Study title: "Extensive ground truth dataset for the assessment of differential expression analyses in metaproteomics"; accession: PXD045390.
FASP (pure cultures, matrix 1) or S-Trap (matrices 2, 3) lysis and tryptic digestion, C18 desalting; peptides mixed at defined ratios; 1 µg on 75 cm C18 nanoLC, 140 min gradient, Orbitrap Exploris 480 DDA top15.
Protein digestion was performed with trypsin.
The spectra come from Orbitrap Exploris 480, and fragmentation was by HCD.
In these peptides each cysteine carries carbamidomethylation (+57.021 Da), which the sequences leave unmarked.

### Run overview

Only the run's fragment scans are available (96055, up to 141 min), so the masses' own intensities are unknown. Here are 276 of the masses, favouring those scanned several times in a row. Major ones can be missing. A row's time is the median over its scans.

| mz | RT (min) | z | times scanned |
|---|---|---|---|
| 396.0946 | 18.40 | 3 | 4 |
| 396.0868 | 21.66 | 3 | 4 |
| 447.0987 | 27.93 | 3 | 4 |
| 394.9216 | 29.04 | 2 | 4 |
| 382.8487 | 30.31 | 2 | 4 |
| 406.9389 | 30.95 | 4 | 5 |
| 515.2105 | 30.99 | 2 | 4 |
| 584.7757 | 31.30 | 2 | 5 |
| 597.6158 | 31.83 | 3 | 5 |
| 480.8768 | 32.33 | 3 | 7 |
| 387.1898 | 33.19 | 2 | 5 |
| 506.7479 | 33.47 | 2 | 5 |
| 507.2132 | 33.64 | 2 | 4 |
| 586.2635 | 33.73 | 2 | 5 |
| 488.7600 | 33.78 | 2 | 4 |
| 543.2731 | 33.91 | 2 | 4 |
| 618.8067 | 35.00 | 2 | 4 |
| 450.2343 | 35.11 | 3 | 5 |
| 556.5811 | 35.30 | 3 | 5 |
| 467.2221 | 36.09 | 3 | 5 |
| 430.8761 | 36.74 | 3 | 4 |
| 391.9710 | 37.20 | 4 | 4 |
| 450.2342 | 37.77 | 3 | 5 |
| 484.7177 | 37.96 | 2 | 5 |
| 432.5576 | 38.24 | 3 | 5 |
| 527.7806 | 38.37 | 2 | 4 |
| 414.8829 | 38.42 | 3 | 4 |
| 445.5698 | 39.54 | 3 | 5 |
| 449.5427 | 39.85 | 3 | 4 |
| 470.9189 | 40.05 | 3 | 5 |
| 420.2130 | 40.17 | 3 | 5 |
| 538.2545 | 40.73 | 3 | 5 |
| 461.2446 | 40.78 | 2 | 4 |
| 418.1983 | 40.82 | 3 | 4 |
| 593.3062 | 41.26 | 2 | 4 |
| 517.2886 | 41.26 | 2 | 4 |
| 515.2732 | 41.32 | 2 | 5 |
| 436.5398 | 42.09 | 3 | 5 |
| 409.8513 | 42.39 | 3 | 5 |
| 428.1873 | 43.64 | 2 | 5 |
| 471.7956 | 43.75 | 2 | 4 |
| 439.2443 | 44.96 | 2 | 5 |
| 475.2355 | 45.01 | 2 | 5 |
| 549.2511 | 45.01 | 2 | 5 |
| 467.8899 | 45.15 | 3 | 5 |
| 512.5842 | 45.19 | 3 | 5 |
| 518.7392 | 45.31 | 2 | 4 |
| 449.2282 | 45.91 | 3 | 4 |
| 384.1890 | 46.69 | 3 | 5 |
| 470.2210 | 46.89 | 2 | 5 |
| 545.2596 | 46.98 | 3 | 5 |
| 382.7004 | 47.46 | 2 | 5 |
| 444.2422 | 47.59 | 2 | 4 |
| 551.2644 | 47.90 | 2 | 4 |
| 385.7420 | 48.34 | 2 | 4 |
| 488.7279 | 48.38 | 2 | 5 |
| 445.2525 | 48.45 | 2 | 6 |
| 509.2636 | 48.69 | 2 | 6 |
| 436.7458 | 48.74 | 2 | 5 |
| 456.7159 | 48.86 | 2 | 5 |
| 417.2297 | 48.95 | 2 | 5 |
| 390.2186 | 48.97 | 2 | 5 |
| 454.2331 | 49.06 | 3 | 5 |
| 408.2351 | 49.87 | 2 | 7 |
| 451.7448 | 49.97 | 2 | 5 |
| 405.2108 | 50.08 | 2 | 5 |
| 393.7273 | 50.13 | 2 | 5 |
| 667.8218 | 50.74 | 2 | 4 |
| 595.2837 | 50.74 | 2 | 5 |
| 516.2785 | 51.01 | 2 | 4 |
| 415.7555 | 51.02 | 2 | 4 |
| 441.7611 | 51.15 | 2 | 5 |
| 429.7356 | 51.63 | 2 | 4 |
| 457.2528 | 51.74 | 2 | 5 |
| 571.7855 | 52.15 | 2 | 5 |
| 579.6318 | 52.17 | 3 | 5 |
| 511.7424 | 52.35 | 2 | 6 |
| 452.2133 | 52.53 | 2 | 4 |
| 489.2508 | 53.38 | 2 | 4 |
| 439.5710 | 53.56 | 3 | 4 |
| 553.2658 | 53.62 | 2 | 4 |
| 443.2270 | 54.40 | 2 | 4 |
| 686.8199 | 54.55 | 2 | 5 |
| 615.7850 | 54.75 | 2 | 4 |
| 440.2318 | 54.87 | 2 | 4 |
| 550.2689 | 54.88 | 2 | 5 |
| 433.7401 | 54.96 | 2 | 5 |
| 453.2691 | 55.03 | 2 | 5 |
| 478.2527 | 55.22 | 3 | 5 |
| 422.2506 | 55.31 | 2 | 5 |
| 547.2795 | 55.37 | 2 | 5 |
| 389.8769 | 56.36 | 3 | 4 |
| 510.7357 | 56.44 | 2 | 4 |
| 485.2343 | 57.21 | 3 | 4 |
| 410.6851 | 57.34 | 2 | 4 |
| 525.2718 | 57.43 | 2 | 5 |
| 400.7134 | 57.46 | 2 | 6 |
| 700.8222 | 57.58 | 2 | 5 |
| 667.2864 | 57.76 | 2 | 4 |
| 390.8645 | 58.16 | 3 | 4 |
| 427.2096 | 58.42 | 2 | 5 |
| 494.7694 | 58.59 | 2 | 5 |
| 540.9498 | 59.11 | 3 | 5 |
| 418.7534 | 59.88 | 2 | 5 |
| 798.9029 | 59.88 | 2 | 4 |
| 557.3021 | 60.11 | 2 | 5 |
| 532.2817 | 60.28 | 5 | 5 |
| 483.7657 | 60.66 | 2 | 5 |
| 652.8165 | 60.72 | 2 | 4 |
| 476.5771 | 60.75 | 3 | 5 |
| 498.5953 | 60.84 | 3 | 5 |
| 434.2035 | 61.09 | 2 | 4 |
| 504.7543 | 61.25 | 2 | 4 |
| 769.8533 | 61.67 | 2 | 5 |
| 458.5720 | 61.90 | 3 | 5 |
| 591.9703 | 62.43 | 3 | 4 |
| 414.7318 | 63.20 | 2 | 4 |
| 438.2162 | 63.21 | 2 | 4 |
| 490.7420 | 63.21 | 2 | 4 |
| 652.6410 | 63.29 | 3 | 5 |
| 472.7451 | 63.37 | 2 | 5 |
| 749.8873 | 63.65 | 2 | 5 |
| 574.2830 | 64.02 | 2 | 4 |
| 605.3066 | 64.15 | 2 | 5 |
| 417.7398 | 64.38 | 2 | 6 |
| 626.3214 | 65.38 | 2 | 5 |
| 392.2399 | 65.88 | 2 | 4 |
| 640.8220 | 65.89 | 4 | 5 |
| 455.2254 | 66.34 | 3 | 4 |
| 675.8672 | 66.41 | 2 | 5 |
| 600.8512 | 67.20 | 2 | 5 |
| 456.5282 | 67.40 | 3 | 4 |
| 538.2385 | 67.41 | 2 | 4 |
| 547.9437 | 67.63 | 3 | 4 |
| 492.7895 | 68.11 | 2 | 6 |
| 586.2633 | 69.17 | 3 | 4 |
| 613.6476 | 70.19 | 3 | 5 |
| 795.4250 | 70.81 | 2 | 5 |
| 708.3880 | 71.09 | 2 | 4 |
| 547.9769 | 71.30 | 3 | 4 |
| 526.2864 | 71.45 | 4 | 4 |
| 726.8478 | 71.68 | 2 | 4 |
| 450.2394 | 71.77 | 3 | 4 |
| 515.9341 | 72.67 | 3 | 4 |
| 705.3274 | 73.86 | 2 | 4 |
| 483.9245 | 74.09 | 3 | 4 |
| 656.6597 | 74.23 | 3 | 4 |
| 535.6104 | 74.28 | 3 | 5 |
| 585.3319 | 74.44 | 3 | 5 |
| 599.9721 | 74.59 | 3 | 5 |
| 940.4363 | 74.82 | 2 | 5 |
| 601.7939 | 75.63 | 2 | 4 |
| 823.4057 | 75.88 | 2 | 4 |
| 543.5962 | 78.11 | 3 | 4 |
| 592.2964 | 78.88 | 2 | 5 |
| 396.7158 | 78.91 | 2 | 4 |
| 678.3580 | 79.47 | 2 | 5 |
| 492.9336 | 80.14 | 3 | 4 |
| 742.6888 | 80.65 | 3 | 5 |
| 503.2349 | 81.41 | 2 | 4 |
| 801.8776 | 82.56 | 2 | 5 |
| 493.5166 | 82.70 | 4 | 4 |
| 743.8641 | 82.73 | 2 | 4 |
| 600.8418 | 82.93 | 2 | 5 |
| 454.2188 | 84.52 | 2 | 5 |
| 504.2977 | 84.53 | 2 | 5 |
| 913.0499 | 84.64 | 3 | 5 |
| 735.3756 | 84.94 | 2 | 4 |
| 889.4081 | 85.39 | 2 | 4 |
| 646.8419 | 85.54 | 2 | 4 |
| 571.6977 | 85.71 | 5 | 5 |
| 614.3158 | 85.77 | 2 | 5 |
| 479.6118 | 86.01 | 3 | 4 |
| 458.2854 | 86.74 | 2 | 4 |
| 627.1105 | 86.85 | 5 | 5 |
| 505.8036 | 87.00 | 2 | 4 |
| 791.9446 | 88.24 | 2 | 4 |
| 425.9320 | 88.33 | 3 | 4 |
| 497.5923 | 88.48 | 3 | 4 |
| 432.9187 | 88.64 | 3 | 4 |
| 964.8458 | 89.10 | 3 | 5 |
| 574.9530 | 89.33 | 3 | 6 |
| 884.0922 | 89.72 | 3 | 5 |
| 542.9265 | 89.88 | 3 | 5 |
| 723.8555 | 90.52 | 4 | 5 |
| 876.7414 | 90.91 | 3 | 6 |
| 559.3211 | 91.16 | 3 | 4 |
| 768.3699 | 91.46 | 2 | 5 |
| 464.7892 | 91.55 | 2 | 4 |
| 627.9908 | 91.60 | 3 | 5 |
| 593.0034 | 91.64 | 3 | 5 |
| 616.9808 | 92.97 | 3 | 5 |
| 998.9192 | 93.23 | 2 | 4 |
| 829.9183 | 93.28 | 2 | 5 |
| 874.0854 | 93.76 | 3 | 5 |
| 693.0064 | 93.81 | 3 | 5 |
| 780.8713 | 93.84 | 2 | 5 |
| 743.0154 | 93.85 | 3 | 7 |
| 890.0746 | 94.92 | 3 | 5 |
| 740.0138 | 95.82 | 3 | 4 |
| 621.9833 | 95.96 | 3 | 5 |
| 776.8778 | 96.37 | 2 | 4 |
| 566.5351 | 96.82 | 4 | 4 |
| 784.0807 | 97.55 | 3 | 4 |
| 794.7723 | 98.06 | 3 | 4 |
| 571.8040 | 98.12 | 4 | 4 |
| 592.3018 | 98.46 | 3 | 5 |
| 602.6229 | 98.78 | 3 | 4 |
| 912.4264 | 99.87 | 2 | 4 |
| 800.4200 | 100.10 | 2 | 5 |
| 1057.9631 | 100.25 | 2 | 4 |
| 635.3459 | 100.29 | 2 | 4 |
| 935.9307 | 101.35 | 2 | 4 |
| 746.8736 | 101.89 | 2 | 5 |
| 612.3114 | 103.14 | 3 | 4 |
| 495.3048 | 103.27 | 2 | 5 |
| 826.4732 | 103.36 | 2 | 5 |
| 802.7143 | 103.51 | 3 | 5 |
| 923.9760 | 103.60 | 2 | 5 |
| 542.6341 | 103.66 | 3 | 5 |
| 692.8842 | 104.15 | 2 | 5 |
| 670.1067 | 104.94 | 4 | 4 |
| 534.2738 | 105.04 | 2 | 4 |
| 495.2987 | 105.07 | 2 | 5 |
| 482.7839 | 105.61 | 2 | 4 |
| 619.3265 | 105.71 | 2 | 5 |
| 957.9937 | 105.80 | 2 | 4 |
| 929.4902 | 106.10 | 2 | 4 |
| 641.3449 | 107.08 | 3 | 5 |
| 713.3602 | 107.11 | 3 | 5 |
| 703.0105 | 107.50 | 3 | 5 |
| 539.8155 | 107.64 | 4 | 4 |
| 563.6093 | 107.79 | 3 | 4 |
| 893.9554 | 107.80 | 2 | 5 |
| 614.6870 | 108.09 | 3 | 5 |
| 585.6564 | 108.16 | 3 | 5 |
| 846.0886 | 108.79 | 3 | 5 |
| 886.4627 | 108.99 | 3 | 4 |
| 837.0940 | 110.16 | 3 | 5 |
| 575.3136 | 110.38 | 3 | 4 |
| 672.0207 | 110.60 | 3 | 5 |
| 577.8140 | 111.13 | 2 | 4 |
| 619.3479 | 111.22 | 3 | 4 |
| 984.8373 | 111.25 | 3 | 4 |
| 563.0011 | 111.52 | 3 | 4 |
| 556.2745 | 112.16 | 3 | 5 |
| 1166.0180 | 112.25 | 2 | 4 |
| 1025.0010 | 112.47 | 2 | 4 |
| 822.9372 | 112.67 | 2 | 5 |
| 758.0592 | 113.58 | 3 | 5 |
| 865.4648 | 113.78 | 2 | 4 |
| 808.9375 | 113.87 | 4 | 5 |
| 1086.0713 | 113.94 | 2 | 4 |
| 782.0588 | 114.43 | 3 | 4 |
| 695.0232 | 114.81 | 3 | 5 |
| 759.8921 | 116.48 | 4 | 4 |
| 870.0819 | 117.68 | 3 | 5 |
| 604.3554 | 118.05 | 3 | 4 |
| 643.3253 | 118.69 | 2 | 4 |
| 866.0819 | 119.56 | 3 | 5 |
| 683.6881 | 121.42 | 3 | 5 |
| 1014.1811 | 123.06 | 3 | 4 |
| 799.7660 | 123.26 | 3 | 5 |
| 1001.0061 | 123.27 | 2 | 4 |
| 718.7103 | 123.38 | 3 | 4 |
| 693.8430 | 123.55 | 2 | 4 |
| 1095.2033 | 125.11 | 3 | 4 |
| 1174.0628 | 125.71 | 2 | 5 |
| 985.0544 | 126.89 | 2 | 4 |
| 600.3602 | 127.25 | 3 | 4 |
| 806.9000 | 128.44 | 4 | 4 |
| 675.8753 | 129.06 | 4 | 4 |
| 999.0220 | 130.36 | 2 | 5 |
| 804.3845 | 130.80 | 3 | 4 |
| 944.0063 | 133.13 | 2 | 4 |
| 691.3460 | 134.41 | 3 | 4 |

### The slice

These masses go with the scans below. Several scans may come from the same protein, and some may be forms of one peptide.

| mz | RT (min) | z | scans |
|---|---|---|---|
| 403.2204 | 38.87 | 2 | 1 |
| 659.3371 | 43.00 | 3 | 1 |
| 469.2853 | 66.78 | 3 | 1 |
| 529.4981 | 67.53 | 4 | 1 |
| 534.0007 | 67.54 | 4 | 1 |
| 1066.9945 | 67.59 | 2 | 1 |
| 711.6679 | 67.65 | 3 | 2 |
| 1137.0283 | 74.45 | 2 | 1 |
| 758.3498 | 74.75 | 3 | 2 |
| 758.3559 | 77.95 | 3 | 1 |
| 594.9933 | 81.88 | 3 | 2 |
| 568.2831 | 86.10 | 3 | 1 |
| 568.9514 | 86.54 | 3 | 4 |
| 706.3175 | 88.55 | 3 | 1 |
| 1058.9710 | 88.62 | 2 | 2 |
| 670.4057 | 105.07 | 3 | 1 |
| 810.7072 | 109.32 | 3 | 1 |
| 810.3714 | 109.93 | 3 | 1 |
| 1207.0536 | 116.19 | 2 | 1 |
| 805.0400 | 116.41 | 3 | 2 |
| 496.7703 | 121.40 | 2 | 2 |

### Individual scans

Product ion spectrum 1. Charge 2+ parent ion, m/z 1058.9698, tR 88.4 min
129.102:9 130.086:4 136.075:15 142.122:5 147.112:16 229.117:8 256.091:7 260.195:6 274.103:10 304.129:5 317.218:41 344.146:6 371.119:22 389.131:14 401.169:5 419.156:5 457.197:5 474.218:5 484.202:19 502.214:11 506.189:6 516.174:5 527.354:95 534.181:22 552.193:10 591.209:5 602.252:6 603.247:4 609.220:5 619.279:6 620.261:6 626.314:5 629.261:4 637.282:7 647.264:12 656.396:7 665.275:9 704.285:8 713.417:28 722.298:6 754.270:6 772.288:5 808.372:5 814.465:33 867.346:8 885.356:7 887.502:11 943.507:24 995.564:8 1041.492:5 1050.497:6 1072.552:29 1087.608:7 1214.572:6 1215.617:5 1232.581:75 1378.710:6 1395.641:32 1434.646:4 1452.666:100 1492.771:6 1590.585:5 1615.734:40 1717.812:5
What it could be:
  IDDGTYGYCEETGEPIGLK: 0.99
Explained peaks: 147.112 y1, 260.195 y2, 317.218 y3, 527.354 y5, 656.396 y6, 713.417 y7, 814.465 y8, 943.507 y9, 1072.552 y10, 1232.581 y11, 1395.641 y12, 1452.666 y13, 1615.734 y14, 808.372 y14 2+, 229.117 b2, 344.146 b3, 401.169 b4, 502.214 b5, 665.275 b6, 722.298 b7, 885.356 b8, 1590.585 b14, 129.102 y1-H2O, 130.086 y1-NH3, 1214.572 y11-H2O, 1434.646 y13-H2O, 484.202 b5-H2O, 647.264 b6-H2O, 704.285 b7-H2O, 867.346 b8-H2O, 474.218 a5, 637.282 a6, 256.091 DGT-H2O internal, 274.103 DGT internal, 389.131 DDGT internal, 136.075 imm. Y

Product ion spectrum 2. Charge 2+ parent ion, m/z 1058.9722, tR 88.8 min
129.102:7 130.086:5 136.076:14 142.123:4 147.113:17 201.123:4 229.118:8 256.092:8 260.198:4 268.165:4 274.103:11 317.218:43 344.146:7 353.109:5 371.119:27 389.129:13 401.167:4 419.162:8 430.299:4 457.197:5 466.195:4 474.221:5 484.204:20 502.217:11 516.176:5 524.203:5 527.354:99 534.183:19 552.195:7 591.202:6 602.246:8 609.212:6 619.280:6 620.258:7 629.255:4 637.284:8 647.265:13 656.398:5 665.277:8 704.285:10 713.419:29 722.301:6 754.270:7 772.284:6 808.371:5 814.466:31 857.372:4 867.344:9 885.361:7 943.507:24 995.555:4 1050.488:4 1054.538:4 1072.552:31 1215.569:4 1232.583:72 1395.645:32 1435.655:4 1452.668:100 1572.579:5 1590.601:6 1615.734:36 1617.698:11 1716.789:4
The same precursor as scan 1 and at about the same time. The peaks in common include scan 1's y8, y9, y10, y11, y12, y13, y14 and y14 2+.
What it could be:
  IDDGTYGYCEETGEPIGLK: 0.99
Explained peaks: 147.113 y1, 260.198 y2, 317.218 y3, 430.299 y4, 527.354 y5, 656.398 y6, 713.419 y7, 814.466 y8, 943.507 y9, 1072.552 y10, 1232.583 y11, 1395.645 y12, 1452.668 y13, 1615.734 y14, 808.371 y14 2+, 1716.789 y15, 229.118 b2, 344.146 b3, 401.167 b4, 502.217 b5, 665.277 b6, 722.301 b7, 885.361 b8, 1590.601 b14, 129.102 y1-H2O, 130.086 y1-NH3, 1054.538 y10-H2O, 1215.569 y11-NH3, 1435.655 y13-NH3, 484.204 b5-H2O, 647.265 b6-H2O, 704.285 b7-H2O, 867.344 b8-H2O, 1572.579 b14-H2O, 201.123 a2, 474.221 a5, 637.284 a6, 857.372 a8, 256.092 DGT-H2O internal, 268.165 PIG internal, 274.103 DGT internal, 389.129 DDGT internal, 136.076 imm. Y

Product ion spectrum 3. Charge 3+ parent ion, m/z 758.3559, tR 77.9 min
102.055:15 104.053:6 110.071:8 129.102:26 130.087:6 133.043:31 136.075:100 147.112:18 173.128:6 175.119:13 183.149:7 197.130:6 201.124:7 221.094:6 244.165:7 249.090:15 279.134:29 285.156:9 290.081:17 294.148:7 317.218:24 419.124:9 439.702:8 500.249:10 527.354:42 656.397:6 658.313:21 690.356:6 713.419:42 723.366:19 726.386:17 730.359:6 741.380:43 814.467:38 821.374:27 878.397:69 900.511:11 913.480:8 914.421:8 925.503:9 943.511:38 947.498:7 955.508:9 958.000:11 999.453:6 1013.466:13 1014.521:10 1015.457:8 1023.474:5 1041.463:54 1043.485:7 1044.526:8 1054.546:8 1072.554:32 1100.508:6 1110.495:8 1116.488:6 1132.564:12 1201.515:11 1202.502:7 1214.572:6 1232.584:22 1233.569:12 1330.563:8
Against scan 2, this peptide measures about 156.12 Da heavier. Shared peaks include that scan's y3, y5, y6, y7, y8, y9, y10 and y11. Moved by the same mass: that scan's b6 to 821.374 (b7 here), b7 to 878.397 (b8 here), b8 to 1041.463 (b9 here).
What it could be:
  RIDDGTYGYCEETGEPIGLK: 0.99
Explained peaks: 147.112 y1, 317.218 y3, 527.354 y5, 656.397 y6, 713.419 y7, 814.467 y8, 943.511 y9, 1072.554 y10, 1232.584 y11, 500.249 b4, 279.134 b5 2+, 658.313 b6, 821.374 b7, 878.397 b8, 439.702 b8 2+, 1041.463 b9, 129.102 y1-H2O, 130.087 y1-NH3, 925.503 y9-H2O, 1054.546 y10-H2O, 1214.572 y11-H2O, 1013.466 a9, 290.081 CE internal, 419.124 CEE internal, 102.055 imm. E, 133.043 imm. C(cam), 136.075 imm. Y

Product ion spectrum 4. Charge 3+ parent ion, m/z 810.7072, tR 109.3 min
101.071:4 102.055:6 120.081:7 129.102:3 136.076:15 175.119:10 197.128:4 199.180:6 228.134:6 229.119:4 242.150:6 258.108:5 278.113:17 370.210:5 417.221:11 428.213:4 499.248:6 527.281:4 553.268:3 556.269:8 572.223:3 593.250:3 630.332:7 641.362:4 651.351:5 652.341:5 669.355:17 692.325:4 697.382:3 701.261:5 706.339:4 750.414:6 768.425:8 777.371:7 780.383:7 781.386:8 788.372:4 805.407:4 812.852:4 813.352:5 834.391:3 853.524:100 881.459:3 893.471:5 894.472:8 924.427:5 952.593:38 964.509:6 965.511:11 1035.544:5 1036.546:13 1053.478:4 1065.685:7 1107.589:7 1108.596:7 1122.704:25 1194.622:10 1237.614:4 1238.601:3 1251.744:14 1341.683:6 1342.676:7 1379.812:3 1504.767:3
What it could be:
  IDLSNYVPSEEEEFM(ox)NVNQR isolated at M+1: 0.90
Explained peaks: 175.119 y1, 417.221 y3, 630.332 y5, 777.371 y6, 924.427 y7, 1053.478 y8, 812.852 y13 2+, 229.119 b2, 706.339 b6, 805.407 b7, 788.372 b7-NH3, 101.071 imm. Q, 102.055 imm. E, 120.081 imm. F, 136.076 imm. Y, 813.352 y13 2+ isotope

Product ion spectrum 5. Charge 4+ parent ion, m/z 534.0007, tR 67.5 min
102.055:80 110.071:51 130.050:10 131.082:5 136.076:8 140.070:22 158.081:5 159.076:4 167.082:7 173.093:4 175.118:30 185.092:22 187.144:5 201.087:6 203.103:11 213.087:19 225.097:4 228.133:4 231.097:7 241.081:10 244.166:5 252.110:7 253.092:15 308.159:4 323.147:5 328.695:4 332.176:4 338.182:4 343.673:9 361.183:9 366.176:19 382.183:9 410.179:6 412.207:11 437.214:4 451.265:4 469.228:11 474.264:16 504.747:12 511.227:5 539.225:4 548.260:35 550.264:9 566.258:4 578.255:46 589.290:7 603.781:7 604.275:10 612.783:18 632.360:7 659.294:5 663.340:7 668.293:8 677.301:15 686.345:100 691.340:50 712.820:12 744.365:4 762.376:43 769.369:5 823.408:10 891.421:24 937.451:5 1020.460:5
What it could be:
  ETLDHLAEESANHPDLADR: 0.99
Explained peaks: 175.118 y1, 361.183 y3, 474.264 y4, 589.290 y5, 686.345 y6, 343.673 y6 2+, 823.408 y7, 412.207 y7 2+, 937.451 y8, 469.228 y8 2+, 504.747 y9 2+, 548.260 y10 2+, 612.783 y11 2+, 677.301 y12 2+, 712.820 y13 2+, 769.369 y14 2+, 231.097 b2, 603.781 y11-H2O 2+, 604.275 y11-NH3 2+, 668.293 y12-H2O 2+, 213.087 b2-H2O, 578.255 b5-H2O, 691.340 b6-H2O, 762.376 b7-H2O, 891.421 b8-H2O, 1020.460 b9-H2O, 102.055 a1, 203.103 a2, 131.082 SA-CO internal, 159.076 SA internal, 173.093 AE-CO internal, 201.087 AE internal, 225.097 DH-CO internal, 252.110 NH internal, 253.092 DH internal, 323.147 ANH internal, 366.176 LDH internal, 410.179 SANH internal, 437.214 DHLA internal, 110.071 imm. H

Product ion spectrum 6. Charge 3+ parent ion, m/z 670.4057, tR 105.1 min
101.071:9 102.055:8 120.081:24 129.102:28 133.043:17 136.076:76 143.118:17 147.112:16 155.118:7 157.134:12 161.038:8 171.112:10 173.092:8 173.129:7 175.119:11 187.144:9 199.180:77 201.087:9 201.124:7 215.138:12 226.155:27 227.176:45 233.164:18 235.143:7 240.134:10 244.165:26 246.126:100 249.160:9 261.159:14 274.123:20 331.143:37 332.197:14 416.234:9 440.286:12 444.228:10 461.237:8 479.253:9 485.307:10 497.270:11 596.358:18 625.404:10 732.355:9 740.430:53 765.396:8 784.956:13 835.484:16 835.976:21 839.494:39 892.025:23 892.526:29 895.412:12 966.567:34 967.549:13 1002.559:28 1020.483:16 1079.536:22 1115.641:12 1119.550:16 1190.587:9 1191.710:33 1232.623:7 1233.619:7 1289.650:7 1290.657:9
What it could be:
  LIITYTLPKPAAELPAAVK: 0.90
Explained peaks: 147.112 y1, 485.307 y5, 966.567 y10, 1191.710 y12, 596.358 y12 2+, 784.956 y15 2+, 835.484 y16 2+, 892.025 y17 2+, 227.176 b2, 129.102 y1-H2O, 199.180 a2, 240.134 PAA internal, 440.286 TLPK internal, 479.253 ITYT internal, 102.055 imm. E, 136.076 imm. Y, 892.526 y17 2+ isotope

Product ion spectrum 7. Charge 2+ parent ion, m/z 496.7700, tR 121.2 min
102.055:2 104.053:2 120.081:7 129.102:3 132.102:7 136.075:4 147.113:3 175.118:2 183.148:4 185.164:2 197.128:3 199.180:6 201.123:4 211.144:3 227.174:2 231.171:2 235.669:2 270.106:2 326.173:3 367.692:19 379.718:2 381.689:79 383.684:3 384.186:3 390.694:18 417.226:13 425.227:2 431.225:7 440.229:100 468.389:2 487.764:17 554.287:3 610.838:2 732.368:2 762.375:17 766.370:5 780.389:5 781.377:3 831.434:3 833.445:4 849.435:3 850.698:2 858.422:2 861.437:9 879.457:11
What it could be: not identified

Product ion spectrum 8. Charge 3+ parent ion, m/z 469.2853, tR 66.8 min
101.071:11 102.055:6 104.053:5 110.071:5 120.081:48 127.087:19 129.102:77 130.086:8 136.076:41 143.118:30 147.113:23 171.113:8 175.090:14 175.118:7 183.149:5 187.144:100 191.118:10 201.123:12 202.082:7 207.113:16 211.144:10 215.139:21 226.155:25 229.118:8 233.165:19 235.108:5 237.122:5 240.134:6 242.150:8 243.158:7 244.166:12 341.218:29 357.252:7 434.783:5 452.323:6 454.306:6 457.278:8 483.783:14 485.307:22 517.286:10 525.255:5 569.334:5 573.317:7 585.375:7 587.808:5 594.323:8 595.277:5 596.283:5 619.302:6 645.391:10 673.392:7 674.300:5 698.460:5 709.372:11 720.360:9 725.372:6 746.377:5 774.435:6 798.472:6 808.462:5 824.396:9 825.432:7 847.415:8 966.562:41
Compared with scan 6, this peptide measures about 603.36 Da lighter. Shared peaks include scan 6's y1, y5 and y10.
What it could be:
  TLPKPAAELPAAVK: 0.85
Explained peaks: 147.113 y1, 485.307 y5, 243.158 y5 2+, 798.472 y8, 966.562 y10, 483.783 y10 2+, 215.139 b2, 808.462 b8, 129.102 y1-H2O, 130.086 y1-NH3, 187.144 a2, 240.134 PAA internal, 242.150 AAV internal, 594.323 PKPAAE internal, 102.055 imm. E

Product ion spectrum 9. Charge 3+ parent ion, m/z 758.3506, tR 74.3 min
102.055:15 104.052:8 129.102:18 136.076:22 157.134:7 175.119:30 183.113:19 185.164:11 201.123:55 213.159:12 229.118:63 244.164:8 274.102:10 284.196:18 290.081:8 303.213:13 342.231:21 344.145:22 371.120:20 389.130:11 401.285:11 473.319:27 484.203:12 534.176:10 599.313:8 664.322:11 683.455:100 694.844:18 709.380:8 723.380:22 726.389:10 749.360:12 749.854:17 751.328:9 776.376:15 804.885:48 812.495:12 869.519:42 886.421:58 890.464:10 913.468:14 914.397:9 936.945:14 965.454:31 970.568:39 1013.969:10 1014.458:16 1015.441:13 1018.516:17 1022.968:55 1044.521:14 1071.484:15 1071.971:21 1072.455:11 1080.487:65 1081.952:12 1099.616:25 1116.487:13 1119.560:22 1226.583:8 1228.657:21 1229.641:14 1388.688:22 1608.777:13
Compared with scan 2, the neutral mass is about 156.10 Da heavier. Shared peaks include scan 2's b2 and b3. Shifted by that mass: scan 2's y1 to 303.213 (y2 here), y3 to 473.319 (y4 here), y5 to 683.455 (y6 here), y6 to 812.495 (y7 here), y7 to 869.519 (y8 here).
What it could be:
  IDDGTYGYCEETGEPIGLKR: 0.99
Explained peaks: 175.119 y1, 303.213 y2, 473.319 y4, 683.455 y6, 342.231 y6 2+, 812.495 y7, 869.519 y8, 970.568 y9, 1099.616 y10, 1228.657 y11, 1388.688 y12, 694.844 y12 2+, 776.376 y13 2+, 1608.777 y14, 804.885 y14 2+, 886.421 y15 2+, 936.945 y16 2+, 965.454 y17 2+, 1022.968 y18 2+, 1080.487 y19 2+, 229.118 b2, 344.145 b3, 1013.969 y18-H2O 2+, 1014.458 y18-NH3 2+, 1071.484 y19-H2O 2+, 1071.971 y19-NH3 2+, 484.203 b5-H2O, 201.123 a2, 274.102 DGT internal, 284.196 IGL internal, 290.081 CE internal, 389.130 DDGT internal, 102.055 imm. E, 136.076 imm. Y

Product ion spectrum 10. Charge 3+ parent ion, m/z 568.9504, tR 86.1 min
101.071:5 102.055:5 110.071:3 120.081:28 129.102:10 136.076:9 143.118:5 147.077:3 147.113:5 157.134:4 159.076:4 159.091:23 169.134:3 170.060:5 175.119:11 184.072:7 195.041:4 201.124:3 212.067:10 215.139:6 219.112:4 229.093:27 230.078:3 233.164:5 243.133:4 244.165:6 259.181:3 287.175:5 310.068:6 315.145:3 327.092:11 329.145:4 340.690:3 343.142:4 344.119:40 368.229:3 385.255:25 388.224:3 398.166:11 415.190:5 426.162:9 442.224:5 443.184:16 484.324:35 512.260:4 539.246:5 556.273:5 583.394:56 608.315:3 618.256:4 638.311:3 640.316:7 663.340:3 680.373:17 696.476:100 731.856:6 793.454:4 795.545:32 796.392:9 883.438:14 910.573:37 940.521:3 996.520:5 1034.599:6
What it could be:
  SSWQAFISGVQAHER isolated at M+2: 0.85
Explained peaks: 175.119 y1, 512.260 y4, 640.316 y5, 883.438 y8, 442.224 y8 2+, 996.520 y9, 663.340 y12-NH3 2+, 343.142 b3-H2O, 147.077 a2, 101.071 imm. Q, 102.055 imm. E, 110.071 imm. H, 120.081 imm. F, 159.091 imm. W

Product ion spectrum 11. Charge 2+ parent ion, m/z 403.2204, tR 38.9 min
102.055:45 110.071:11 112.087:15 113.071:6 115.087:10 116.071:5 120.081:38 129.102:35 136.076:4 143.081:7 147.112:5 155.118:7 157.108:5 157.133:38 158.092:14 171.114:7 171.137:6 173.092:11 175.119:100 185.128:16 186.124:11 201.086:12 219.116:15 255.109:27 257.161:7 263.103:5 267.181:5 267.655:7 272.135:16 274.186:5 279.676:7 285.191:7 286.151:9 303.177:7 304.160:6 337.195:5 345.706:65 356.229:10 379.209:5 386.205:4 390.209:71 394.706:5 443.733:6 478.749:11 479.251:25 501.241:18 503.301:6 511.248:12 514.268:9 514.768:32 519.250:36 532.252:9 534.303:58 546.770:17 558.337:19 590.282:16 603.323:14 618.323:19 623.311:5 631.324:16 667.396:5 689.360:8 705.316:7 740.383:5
What it could be: unidentified

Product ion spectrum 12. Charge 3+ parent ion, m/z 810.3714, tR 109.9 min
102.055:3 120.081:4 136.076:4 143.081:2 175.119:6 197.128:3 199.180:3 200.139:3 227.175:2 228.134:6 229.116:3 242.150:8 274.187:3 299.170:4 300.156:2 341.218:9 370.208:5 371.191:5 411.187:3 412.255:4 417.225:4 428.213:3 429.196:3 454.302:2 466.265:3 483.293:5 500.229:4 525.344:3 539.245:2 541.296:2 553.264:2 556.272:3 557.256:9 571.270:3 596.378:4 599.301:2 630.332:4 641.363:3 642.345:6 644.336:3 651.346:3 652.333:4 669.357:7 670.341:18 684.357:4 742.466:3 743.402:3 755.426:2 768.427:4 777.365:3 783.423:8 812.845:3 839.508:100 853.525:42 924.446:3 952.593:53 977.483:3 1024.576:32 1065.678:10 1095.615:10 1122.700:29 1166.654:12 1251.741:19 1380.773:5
What it could be:
  IDLSNYVPSEEEEFM(ox)NVNQR: 0.90
Explained peaks: 175.119 y1, 417.225 y3, 630.332 y5, 777.365 y6, 924.446 y7, 812.845 y13 2+, 229.116 b2, 102.055 imm. E, 120.081 imm. F, 136.076 imm. Y

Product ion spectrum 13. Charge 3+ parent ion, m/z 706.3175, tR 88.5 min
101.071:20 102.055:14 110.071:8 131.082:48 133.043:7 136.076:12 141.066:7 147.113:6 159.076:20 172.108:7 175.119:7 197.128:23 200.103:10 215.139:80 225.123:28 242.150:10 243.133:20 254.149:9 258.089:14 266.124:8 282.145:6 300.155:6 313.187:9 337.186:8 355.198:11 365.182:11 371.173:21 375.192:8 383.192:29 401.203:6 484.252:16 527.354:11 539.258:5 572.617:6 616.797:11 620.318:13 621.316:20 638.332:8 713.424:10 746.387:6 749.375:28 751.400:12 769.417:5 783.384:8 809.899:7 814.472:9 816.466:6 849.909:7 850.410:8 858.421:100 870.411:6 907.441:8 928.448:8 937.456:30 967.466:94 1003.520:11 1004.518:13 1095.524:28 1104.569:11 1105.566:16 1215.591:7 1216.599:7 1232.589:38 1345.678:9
The same neutral mass as scan 2, at another charge and at about the same time. Recurring here: that scan's y1, y5, y7, y8 and y11.
What it could be:
  IDDGTYGYCEETGEPIGLK: 0.90
Explained peaks: 147.113 y1, 527.354 y5, 713.424 y7, 814.472 y8, 1232.589 y11, 616.797 y11 2+, 102.055 imm. E, 133.043 imm. C(cam), 136.076 imm. Y
Probable co-eluting peptide: ELGTPCLIHQPSYSMLNR (3+), giving 175.119 y1, 243.133 b2, 300.155 b3, 401.203 b4, 620.318 y5, 783.384 y6, 967.466 y8, 1095.524 y9, 1345.678 y11

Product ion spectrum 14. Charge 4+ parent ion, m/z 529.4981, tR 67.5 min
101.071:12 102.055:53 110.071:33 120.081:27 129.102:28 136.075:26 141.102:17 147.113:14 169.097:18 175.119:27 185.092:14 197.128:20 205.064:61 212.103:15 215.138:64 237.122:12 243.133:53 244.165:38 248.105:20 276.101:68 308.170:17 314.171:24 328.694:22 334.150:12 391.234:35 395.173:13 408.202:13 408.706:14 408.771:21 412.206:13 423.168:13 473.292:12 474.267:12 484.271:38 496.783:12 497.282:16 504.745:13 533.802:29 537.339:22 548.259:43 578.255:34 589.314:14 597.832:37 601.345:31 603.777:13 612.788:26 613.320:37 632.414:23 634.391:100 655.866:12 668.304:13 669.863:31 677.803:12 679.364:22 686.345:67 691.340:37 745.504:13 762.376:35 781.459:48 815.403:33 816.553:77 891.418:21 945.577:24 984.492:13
What it could be:
  ETLDHLAEE(-h2o)SANHPDLADR: 0.50
  ETLDHLAE(-h2o)ESANHPDLADR: 0.20
  ETLD(-h2o)HLAEESANHPDLADR: 0.05
  ET(-h2o)LDHLAEESANHPDLADR: 0.05
Explained peaks (top candidate): 175.119 y1, 474.267 y4, 686.345 y6, 412.206 y7 2+, 504.745 y9 2+, 548.259 y10 2+, 603.777 y11 2+, 668.304 y12 2+, 578.255 b5-H2O, 691.340 b6-H2O, 762.376 b7-H2O, 891.418 b8-H2O, 102.055 a1, 314.171 LAE internal, 110.071 imm. H

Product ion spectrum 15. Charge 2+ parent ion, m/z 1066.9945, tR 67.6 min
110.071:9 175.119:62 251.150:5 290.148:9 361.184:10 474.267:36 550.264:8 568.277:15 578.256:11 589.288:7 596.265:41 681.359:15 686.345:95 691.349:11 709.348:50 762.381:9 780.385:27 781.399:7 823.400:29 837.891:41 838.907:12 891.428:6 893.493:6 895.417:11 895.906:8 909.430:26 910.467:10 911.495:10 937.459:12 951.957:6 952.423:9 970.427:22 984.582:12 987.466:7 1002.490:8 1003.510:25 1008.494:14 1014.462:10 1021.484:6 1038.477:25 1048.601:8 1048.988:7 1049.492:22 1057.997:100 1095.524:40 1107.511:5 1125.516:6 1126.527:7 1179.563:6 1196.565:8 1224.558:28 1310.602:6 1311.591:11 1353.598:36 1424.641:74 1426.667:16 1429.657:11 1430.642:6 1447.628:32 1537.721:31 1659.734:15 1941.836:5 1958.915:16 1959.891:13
The same neutral mass as scan 5, at another charge and at about the same time. The peaks in common include scan 5's y1, y3, y4, y5, y6, y7 and y8.
What it could be:
  ETLDHLAEESANHPDLADR: 0.99
Explained peaks: 175.119 y1, 290.148 y2, 361.184 y3, 474.267 y4, 589.288 y5, 686.345 y6, 823.400 y7, 937.459 y8, 1008.494 y9, 1095.524 y10, 1224.558 y11, 1353.598 y12, 1424.641 y13, 1537.721 y14, 837.891 y15 2+, 895.417 y16 2+, 951.957 y17 2+, 1002.490 y18 2+, 596.265 b5, 709.348 b6, 780.385 b7, 909.430 b8, 1038.477 b9, 1125.516 b10, 1196.565 b11, 1310.602 b12, 1447.628 b13, 1659.734 b15, 578.256 b5-H2O, 691.349 b6-H2O, 762.381 b7-H2O, 891.428 b8-H2O, 1107.511 b10-H2O, 1429.657 b13-H2O, 1430.642 b13-NH3, 1941.836 b18-NH3, 568.277 a5, 681.359 a6, 1057.997 parent-H2O 2+, 251.150 HL internal, 110.071 imm. H, 1126.527 b10 isotope

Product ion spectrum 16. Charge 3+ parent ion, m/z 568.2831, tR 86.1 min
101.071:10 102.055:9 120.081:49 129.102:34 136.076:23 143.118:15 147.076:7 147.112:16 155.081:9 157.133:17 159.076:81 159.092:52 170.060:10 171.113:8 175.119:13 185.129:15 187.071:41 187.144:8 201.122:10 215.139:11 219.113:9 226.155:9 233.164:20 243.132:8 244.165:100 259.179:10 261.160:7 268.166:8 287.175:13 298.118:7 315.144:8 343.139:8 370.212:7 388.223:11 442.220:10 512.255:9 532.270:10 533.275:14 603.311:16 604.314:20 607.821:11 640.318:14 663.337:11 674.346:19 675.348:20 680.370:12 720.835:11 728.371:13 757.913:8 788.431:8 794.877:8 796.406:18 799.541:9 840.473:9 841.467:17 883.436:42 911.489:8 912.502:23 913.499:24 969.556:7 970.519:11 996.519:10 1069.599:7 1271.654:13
What it could be:
  SSWQAFISGVQAHER: 0.99
Explained peaks: 175.119 y1, 512.255 y4, 640.318 y5, 796.406 y7, 883.436 y8, 442.220 y8 2+, 996.519 y9, 607.821 y11 2+, 663.337 y12-NH3 2+, 343.139 b3-H2O, 147.076 a2, 101.071 imm. Q, 102.055 imm. E, 120.081 imm. F, 159.092 imm. W

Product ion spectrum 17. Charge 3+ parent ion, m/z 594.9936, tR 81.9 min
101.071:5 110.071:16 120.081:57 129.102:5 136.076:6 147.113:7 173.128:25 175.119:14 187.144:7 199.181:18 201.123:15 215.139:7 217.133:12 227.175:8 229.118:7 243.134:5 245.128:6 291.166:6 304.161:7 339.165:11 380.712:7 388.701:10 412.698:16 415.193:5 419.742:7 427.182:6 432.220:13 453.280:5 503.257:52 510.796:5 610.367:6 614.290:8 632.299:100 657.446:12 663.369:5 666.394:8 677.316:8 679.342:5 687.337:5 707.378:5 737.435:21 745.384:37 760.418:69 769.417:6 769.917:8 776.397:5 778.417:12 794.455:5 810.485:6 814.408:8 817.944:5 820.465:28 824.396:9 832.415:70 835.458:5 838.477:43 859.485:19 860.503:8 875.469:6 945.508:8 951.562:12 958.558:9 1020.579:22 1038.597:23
What it could be:
  LDARPIATLSIEAQER: 0.99
Explained peaks: 175.119 y1, 304.161 y2, 432.220 y3, 503.257 y4, 632.299 y5, 745.384 y6, 832.415 y7, 945.508 y8, 835.458 y15 2+, 229.118 b2, 666.394 b6, 737.435 b7, 838.477 b8, 419.742 b8 2+, 951.562 b9, 1038.597 b10, 415.193 y3-NH3, 614.290 y5-H2O, 814.408 y7-H2O, 769.417 y14-NH3 2+, 820.465 b8-H2O, 1020.579 b10-H2O, 510.796 b10-H2O 2+, 201.123 a2, 810.485 a8, 187.144 TL-CO internal, 215.139 TL internal, 243.134 IE internal, 101.071 imm. Q, 769.917 y14-NH3 2+ isotope

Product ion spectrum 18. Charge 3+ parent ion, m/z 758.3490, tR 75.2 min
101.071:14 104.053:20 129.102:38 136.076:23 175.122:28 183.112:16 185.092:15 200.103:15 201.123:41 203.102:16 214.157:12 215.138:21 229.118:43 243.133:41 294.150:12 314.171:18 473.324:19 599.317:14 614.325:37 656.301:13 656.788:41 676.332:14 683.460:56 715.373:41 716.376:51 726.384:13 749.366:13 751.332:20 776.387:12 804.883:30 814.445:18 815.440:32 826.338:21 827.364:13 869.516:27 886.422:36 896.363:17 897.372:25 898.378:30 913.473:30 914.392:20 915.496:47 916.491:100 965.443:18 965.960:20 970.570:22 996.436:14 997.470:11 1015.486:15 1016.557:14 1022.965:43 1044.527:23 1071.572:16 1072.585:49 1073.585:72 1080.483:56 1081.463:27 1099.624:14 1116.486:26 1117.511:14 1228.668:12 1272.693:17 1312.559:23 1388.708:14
Same precursor as scan 9. Recurring here: that scan's y11, y12, y13 2+, y14 2+, y15 2+, y17 2+, y18 2+ and y19 2+.
What it could be:
  IDDGTYGYCEETGEPIGLKR: 0.99
Explained peaks: 175.122 y1, 473.324 y4, 683.460 y6, 869.516 y8, 970.570 y9, 1099.624 y10, 1228.668 y11, 1388.708 y12, 776.387 y13 2+, 804.883 y14 2+, 886.422 y15 2+, 965.443 y17 2+, 1022.965 y18 2+, 1080.483 y19 2+, 229.118 b2, 201.123 a2, 136.076 imm. Y
Probable co-eluting peptide: LEAQGVTVTPDNLR (2+), giving 243.133 b2, 314.171 b3, 614.325 y5, 715.373 y6, 814.445 y7, 915.496 y8

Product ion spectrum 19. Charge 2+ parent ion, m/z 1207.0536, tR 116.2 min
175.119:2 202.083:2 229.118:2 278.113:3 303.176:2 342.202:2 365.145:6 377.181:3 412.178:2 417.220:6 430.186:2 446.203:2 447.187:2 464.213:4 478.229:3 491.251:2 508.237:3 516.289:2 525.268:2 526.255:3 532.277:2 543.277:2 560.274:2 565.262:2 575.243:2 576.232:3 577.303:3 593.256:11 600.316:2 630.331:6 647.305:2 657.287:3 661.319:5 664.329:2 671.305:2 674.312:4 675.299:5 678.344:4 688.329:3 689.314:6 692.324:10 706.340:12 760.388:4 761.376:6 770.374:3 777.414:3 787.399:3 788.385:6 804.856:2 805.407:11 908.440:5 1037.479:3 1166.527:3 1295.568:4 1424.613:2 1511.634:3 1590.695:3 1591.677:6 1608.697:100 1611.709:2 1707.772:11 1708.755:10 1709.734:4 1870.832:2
Compared with scan 12, the neutral mass is about 16.00 Da lighter. The peaks in common include scan 12's b2, y1, y3 and y5. Shifted by that mass, divided by the ion's charge: scan 12's y6 to 761.376, y7 to 908.440, y13 2+ to 804.856.
What it could be:
  IDLSNYVPSEEEEFMNVNQR: 0.99
Explained peaks: 175.119 y1, 303.176 y2, 417.220 y3, 516.289 y4, 630.331 y5, 761.376 y6, 908.440 y7, 1037.479 y8, 1166.527 y9, 1295.568 y10, 1424.613 y11, 1511.634 y12, 1608.697 y13, 804.856 y13 2+, 1707.772 y14, 1870.832 y15, 229.118 b2, 342.202 b3, 543.277 b5, 706.340 b6, 805.407 b7, 1590.695 y13-H2O, 1591.677 y13-NH3, 525.268 b5-H2O, 526.255 b5-NH3, 688.329 b6-H2O, 689.314 b6-NH3, 787.399 b7-H2O, 788.385 b7-NH3, 678.344 a6, 777.414 a7, 202.083 SN internal, 278.113 NY internal, 365.145 SNY internal, 377.181 NYV internal, 464.213 SNYV internal, 478.229 LSNY internal

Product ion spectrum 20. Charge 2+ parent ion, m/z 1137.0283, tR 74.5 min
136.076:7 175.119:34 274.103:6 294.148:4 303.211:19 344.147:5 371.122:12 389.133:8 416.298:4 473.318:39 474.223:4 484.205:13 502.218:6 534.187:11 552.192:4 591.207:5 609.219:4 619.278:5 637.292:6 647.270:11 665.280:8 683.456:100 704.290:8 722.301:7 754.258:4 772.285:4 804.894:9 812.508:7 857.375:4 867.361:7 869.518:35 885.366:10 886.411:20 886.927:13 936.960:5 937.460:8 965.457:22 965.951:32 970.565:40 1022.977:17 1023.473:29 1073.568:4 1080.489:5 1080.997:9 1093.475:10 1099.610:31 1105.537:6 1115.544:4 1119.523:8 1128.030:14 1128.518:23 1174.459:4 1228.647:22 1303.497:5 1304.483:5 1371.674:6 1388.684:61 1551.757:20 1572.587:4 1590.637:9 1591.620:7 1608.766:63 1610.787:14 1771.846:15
Same neutral mass as scan 9, at another charge and at about the same time. Shared peaks include scan 9's y12, y14, y14 2+, y15 2+, y16 2+, y17 2+, y18 2+ and y19 2+.
What it could be:
  IDDGTYGYCEETGEPIGLKR: 0.99
Explained peaks: 175.119 y1, 303.211 y2, 416.298 y3, 473.318 y4, 683.456 y6, 812.508 y7, 869.518 y8, 970.565 y9, 1099.610 y10, 1228.647 y11, 1388.684 y12, 1551.757 y13, 1608.766 y14, 804.894 y14 2+, 1771.846 y15, 886.411 y15 2+, 936.960 y16 2+, 965.457 y17 2+, 1022.977 y18 2+, 1080.489 y19 2+, 344.147 b3, 502.218 b5, 665.280 b6, 722.301 b7, 885.366 b8, 1174.459 b10, 1303.497 b11, 1371.674 y12-NH3, 484.205 b5-H2O, 647.270 b6-H2O, 704.290 b7-H2O, 867.361 b8-H2O, 1572.587 b14-H2O, 474.223 a5, 857.375 a8, 1128.030 parent-H2O 2+, 1128.518 parent-NH3 2+, 274.103 DGT internal, 389.133 DDGT internal, 136.076 imm. Y, 937.460 y16 2+ isotope, 965.951 y17 2+ isotope, 1023.473 y18 2+ isotope, 1080.997 y19 2+ isotope

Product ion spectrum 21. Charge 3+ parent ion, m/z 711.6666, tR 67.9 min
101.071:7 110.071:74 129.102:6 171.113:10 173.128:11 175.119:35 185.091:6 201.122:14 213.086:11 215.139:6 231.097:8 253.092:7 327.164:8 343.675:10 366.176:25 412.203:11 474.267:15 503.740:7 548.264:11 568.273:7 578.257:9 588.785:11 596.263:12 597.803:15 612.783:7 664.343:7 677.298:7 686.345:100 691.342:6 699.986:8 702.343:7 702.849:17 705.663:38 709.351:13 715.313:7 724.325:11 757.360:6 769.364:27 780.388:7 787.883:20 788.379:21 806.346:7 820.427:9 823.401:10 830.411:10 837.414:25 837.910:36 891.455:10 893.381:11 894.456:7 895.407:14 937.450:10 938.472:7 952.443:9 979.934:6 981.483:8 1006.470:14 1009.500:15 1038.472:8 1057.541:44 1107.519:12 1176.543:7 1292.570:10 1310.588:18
The same neutral mass as scan 15, at another charge and at about the same time. The peaks in common include that scan's b9, b12, y1, y4, y6, y7, y8 and y16 2+.
What it could be:
  ETLDHLAEESANHPDLADR: 0.99
Explained peaks: 175.119 y1, 474.267 y4, 686.345 y6, 343.675 y6 2+, 823.401 y7, 412.203 y7 2+, 937.450 y8, 548.264 y10 2+, 612.783 y11 2+, 677.298 y12 2+, 769.364 y14 2+, 895.407 y16 2+, 231.097 b2, 596.263 b5, 709.351 b6, 780.388 b7, 1038.472 b9, 1310.588 b12, 724.325 b13 2+, 979.934 b18 2+, 213.086 b2-H2O, 578.257 b5-H2O, 691.342 b6-H2O, 1292.570 b12-H2O, 715.313 b13-H2O 2+, 568.273 a5, 705.663 parent-H2O 3+, 215.139 TL internal, 253.092 DH internal, 366.176 LDH internal, 110.071 imm. H

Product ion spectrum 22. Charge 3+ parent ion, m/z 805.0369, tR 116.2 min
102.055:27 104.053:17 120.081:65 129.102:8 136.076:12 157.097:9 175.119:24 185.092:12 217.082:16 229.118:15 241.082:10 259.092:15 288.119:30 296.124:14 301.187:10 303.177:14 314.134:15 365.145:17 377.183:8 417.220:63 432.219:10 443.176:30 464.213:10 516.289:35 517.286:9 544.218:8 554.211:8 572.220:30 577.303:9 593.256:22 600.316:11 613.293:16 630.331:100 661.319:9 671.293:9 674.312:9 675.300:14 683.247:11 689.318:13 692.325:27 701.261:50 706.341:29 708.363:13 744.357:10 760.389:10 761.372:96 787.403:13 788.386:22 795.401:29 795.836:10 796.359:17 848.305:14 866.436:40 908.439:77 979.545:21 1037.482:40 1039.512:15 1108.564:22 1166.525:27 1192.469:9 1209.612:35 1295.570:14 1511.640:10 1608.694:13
The same neutral mass as scan 19, at another charge and at about the same time. The peaks in common include that scan's y5, y6, y7, y8, y9, y10, y12 and y13.
What it could be:
  IDLSNYVPSEEEEFMNVNQR: 0.99
Explained peaks: 175.119 y1, 303.177 y2, 417.220 y3, 516.289 y4, 630.331 y5, 761.372 y6, 908.439 y7, 1037.482 y8, 1166.525 y9, 1295.570 y10, 1511.640 y12, 1608.694 y13, 229.118 b2, 706.341 b6, 689.318 b6-NH3, 787.403 b7-H2O, 788.386 b7-NH3, 157.097 PS-CO internal, 185.092 PS internal, 241.082 EE-H2O internal, 259.092 EE internal, 296.124 PSE-H2O internal, 314.134 PSE internal, 365.145 SNY internal, 377.183 NYV internal, 443.176 PSEE internal, 464.213 SNYV internal, 572.220 PSEEE internal, 701.261 PSEEEE internal, 102.055 imm. E, 104.053 imm. M, 120.081 imm. F, 136.076 imm. Y
Probable co-eluting peptide: SEALTELASYLGEAR (2+), giving 217.082 b2, 288.119 b3, 432.219 y4, 708.363 y6, 795.401 y7, 866.436 y8, 1108.564 y10, 1209.612 y11

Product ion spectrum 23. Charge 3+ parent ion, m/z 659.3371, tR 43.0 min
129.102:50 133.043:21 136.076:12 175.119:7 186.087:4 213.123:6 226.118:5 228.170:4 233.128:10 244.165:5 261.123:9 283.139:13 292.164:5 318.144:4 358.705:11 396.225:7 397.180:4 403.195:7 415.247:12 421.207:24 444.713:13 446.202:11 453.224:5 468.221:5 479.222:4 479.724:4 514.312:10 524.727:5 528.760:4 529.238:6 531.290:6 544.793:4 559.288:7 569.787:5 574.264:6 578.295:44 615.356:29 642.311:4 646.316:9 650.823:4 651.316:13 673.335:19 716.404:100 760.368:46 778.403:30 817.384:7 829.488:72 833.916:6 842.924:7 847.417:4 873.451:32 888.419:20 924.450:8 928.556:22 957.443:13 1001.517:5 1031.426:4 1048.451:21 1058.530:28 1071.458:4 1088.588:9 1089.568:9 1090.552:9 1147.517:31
What it could be:
  KYEPQGNACVITTNRPK: 0.99
Explained peaks: 244.165 y2, 514.312 y4, 615.356 y5, 716.404 y6, 358.705 y6 2+, 829.488 y7, 415.247 y7 2+, 928.556 y8, 1088.588 y9, 544.793 y9 2+, 778.403 y14 2+, 842.924 y15 2+, 924.450 y16 2+, 292.164 b2, 421.207 b3, 646.316 b5, 817.384 b7, 888.419 b8, 444.713 b8 2+, 1048.451 b9, 524.727 b9 2+, 1147.517 b10, 574.264 b10 2+, 129.102 y1-H2O, 833.916 y15-H2O 2+, 403.195 b3-H2O, 1031.426 b9-NH3, 186.087 QG internal, 226.118 PQ internal, 283.139 PQG internal, 397.180 PQGN internal, 468.221 PQGNA internal, 133.043 imm. C(cam), 136.076 imm. Y

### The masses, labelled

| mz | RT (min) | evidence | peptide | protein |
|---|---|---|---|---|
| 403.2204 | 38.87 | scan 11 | unlabelled | - |
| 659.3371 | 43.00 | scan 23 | KYEPQGNACVITTNRPK | Conserved hypothetical exported protein (Q1MDV1) |
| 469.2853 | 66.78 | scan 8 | TLPKPAAELPAAVK | Conserved hypothetical exported protein (Q1MDV1) |
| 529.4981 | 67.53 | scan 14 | ETLDHLAEE(-h2o)SANHPDLADR (site uncertain) | dksA |
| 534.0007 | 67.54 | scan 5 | ETLDHLAEESANHPDLADR | dksA |
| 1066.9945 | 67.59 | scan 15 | ETLDHLAEESANHPDLADR | dksA |
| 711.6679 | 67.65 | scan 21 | ETLDHLAEESANHPDLADR | dksA |
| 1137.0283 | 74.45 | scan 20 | IDDGTYGYCEETGEPIGLKR | dksA |
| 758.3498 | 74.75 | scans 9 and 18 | IDDGTYGYCEETGEPIGLKR | dksA |
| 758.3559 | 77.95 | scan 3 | RIDDGTYGYCEETGEPIGLK | dksA |
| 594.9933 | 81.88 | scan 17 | LDARPIATLSIEAQER | dksA |
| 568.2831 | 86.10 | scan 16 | SSWQAFISGVQAHER | Conserved hypothetical exported protein (Q1MDV1) |
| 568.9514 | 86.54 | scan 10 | SSWQAFISGVQAHER isolated at M+2 | Conserved hypothetical exported protein (Q1MDV1) |
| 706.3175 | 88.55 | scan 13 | IDDGTYGYCEETGEPIGLK | dksA |
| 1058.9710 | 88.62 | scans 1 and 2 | IDDGTYGYCEETGEPIGLK | dksA |
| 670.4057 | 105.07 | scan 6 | LIITYTLPKPAAELPAAVK | Conserved hypothetical exported protein (Q1MDV1) |
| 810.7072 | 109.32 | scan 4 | IDLSNYVPSEEEEFM(ox)NVNQR isolated at M+1 | dksA |
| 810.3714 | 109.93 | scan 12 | IDLSNYVPSEEEEFM(ox)NVNQR | dksA |
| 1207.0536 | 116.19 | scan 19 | IDLSNYVPSEEEEFMNVNQR | dksA |
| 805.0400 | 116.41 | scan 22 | IDLSNYVPSEEEEFMNVNQR | dksA |
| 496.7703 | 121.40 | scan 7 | unlabelled | - |

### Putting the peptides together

- Scans 1, 2, 3, 4, 5, 9, 12, 13, 14, 15, 17, 18, 19, 20, 21 and 22: 6 peptides of RNA polymerase-binding transcription factor DksA (dksA, Q1MFZ2, Rhizobium johnstonii). These scans cover residues 5-24, 44-62 and 92-128 of its 139 residues.
- Scans 6, 8, 10, 16 and 23: 4 peptides of Conserved hypothetical exported protein (RL3388, Q1MDV1, Rhizobium johnstonii). These scans cover residues 85-135 of its 210 residues.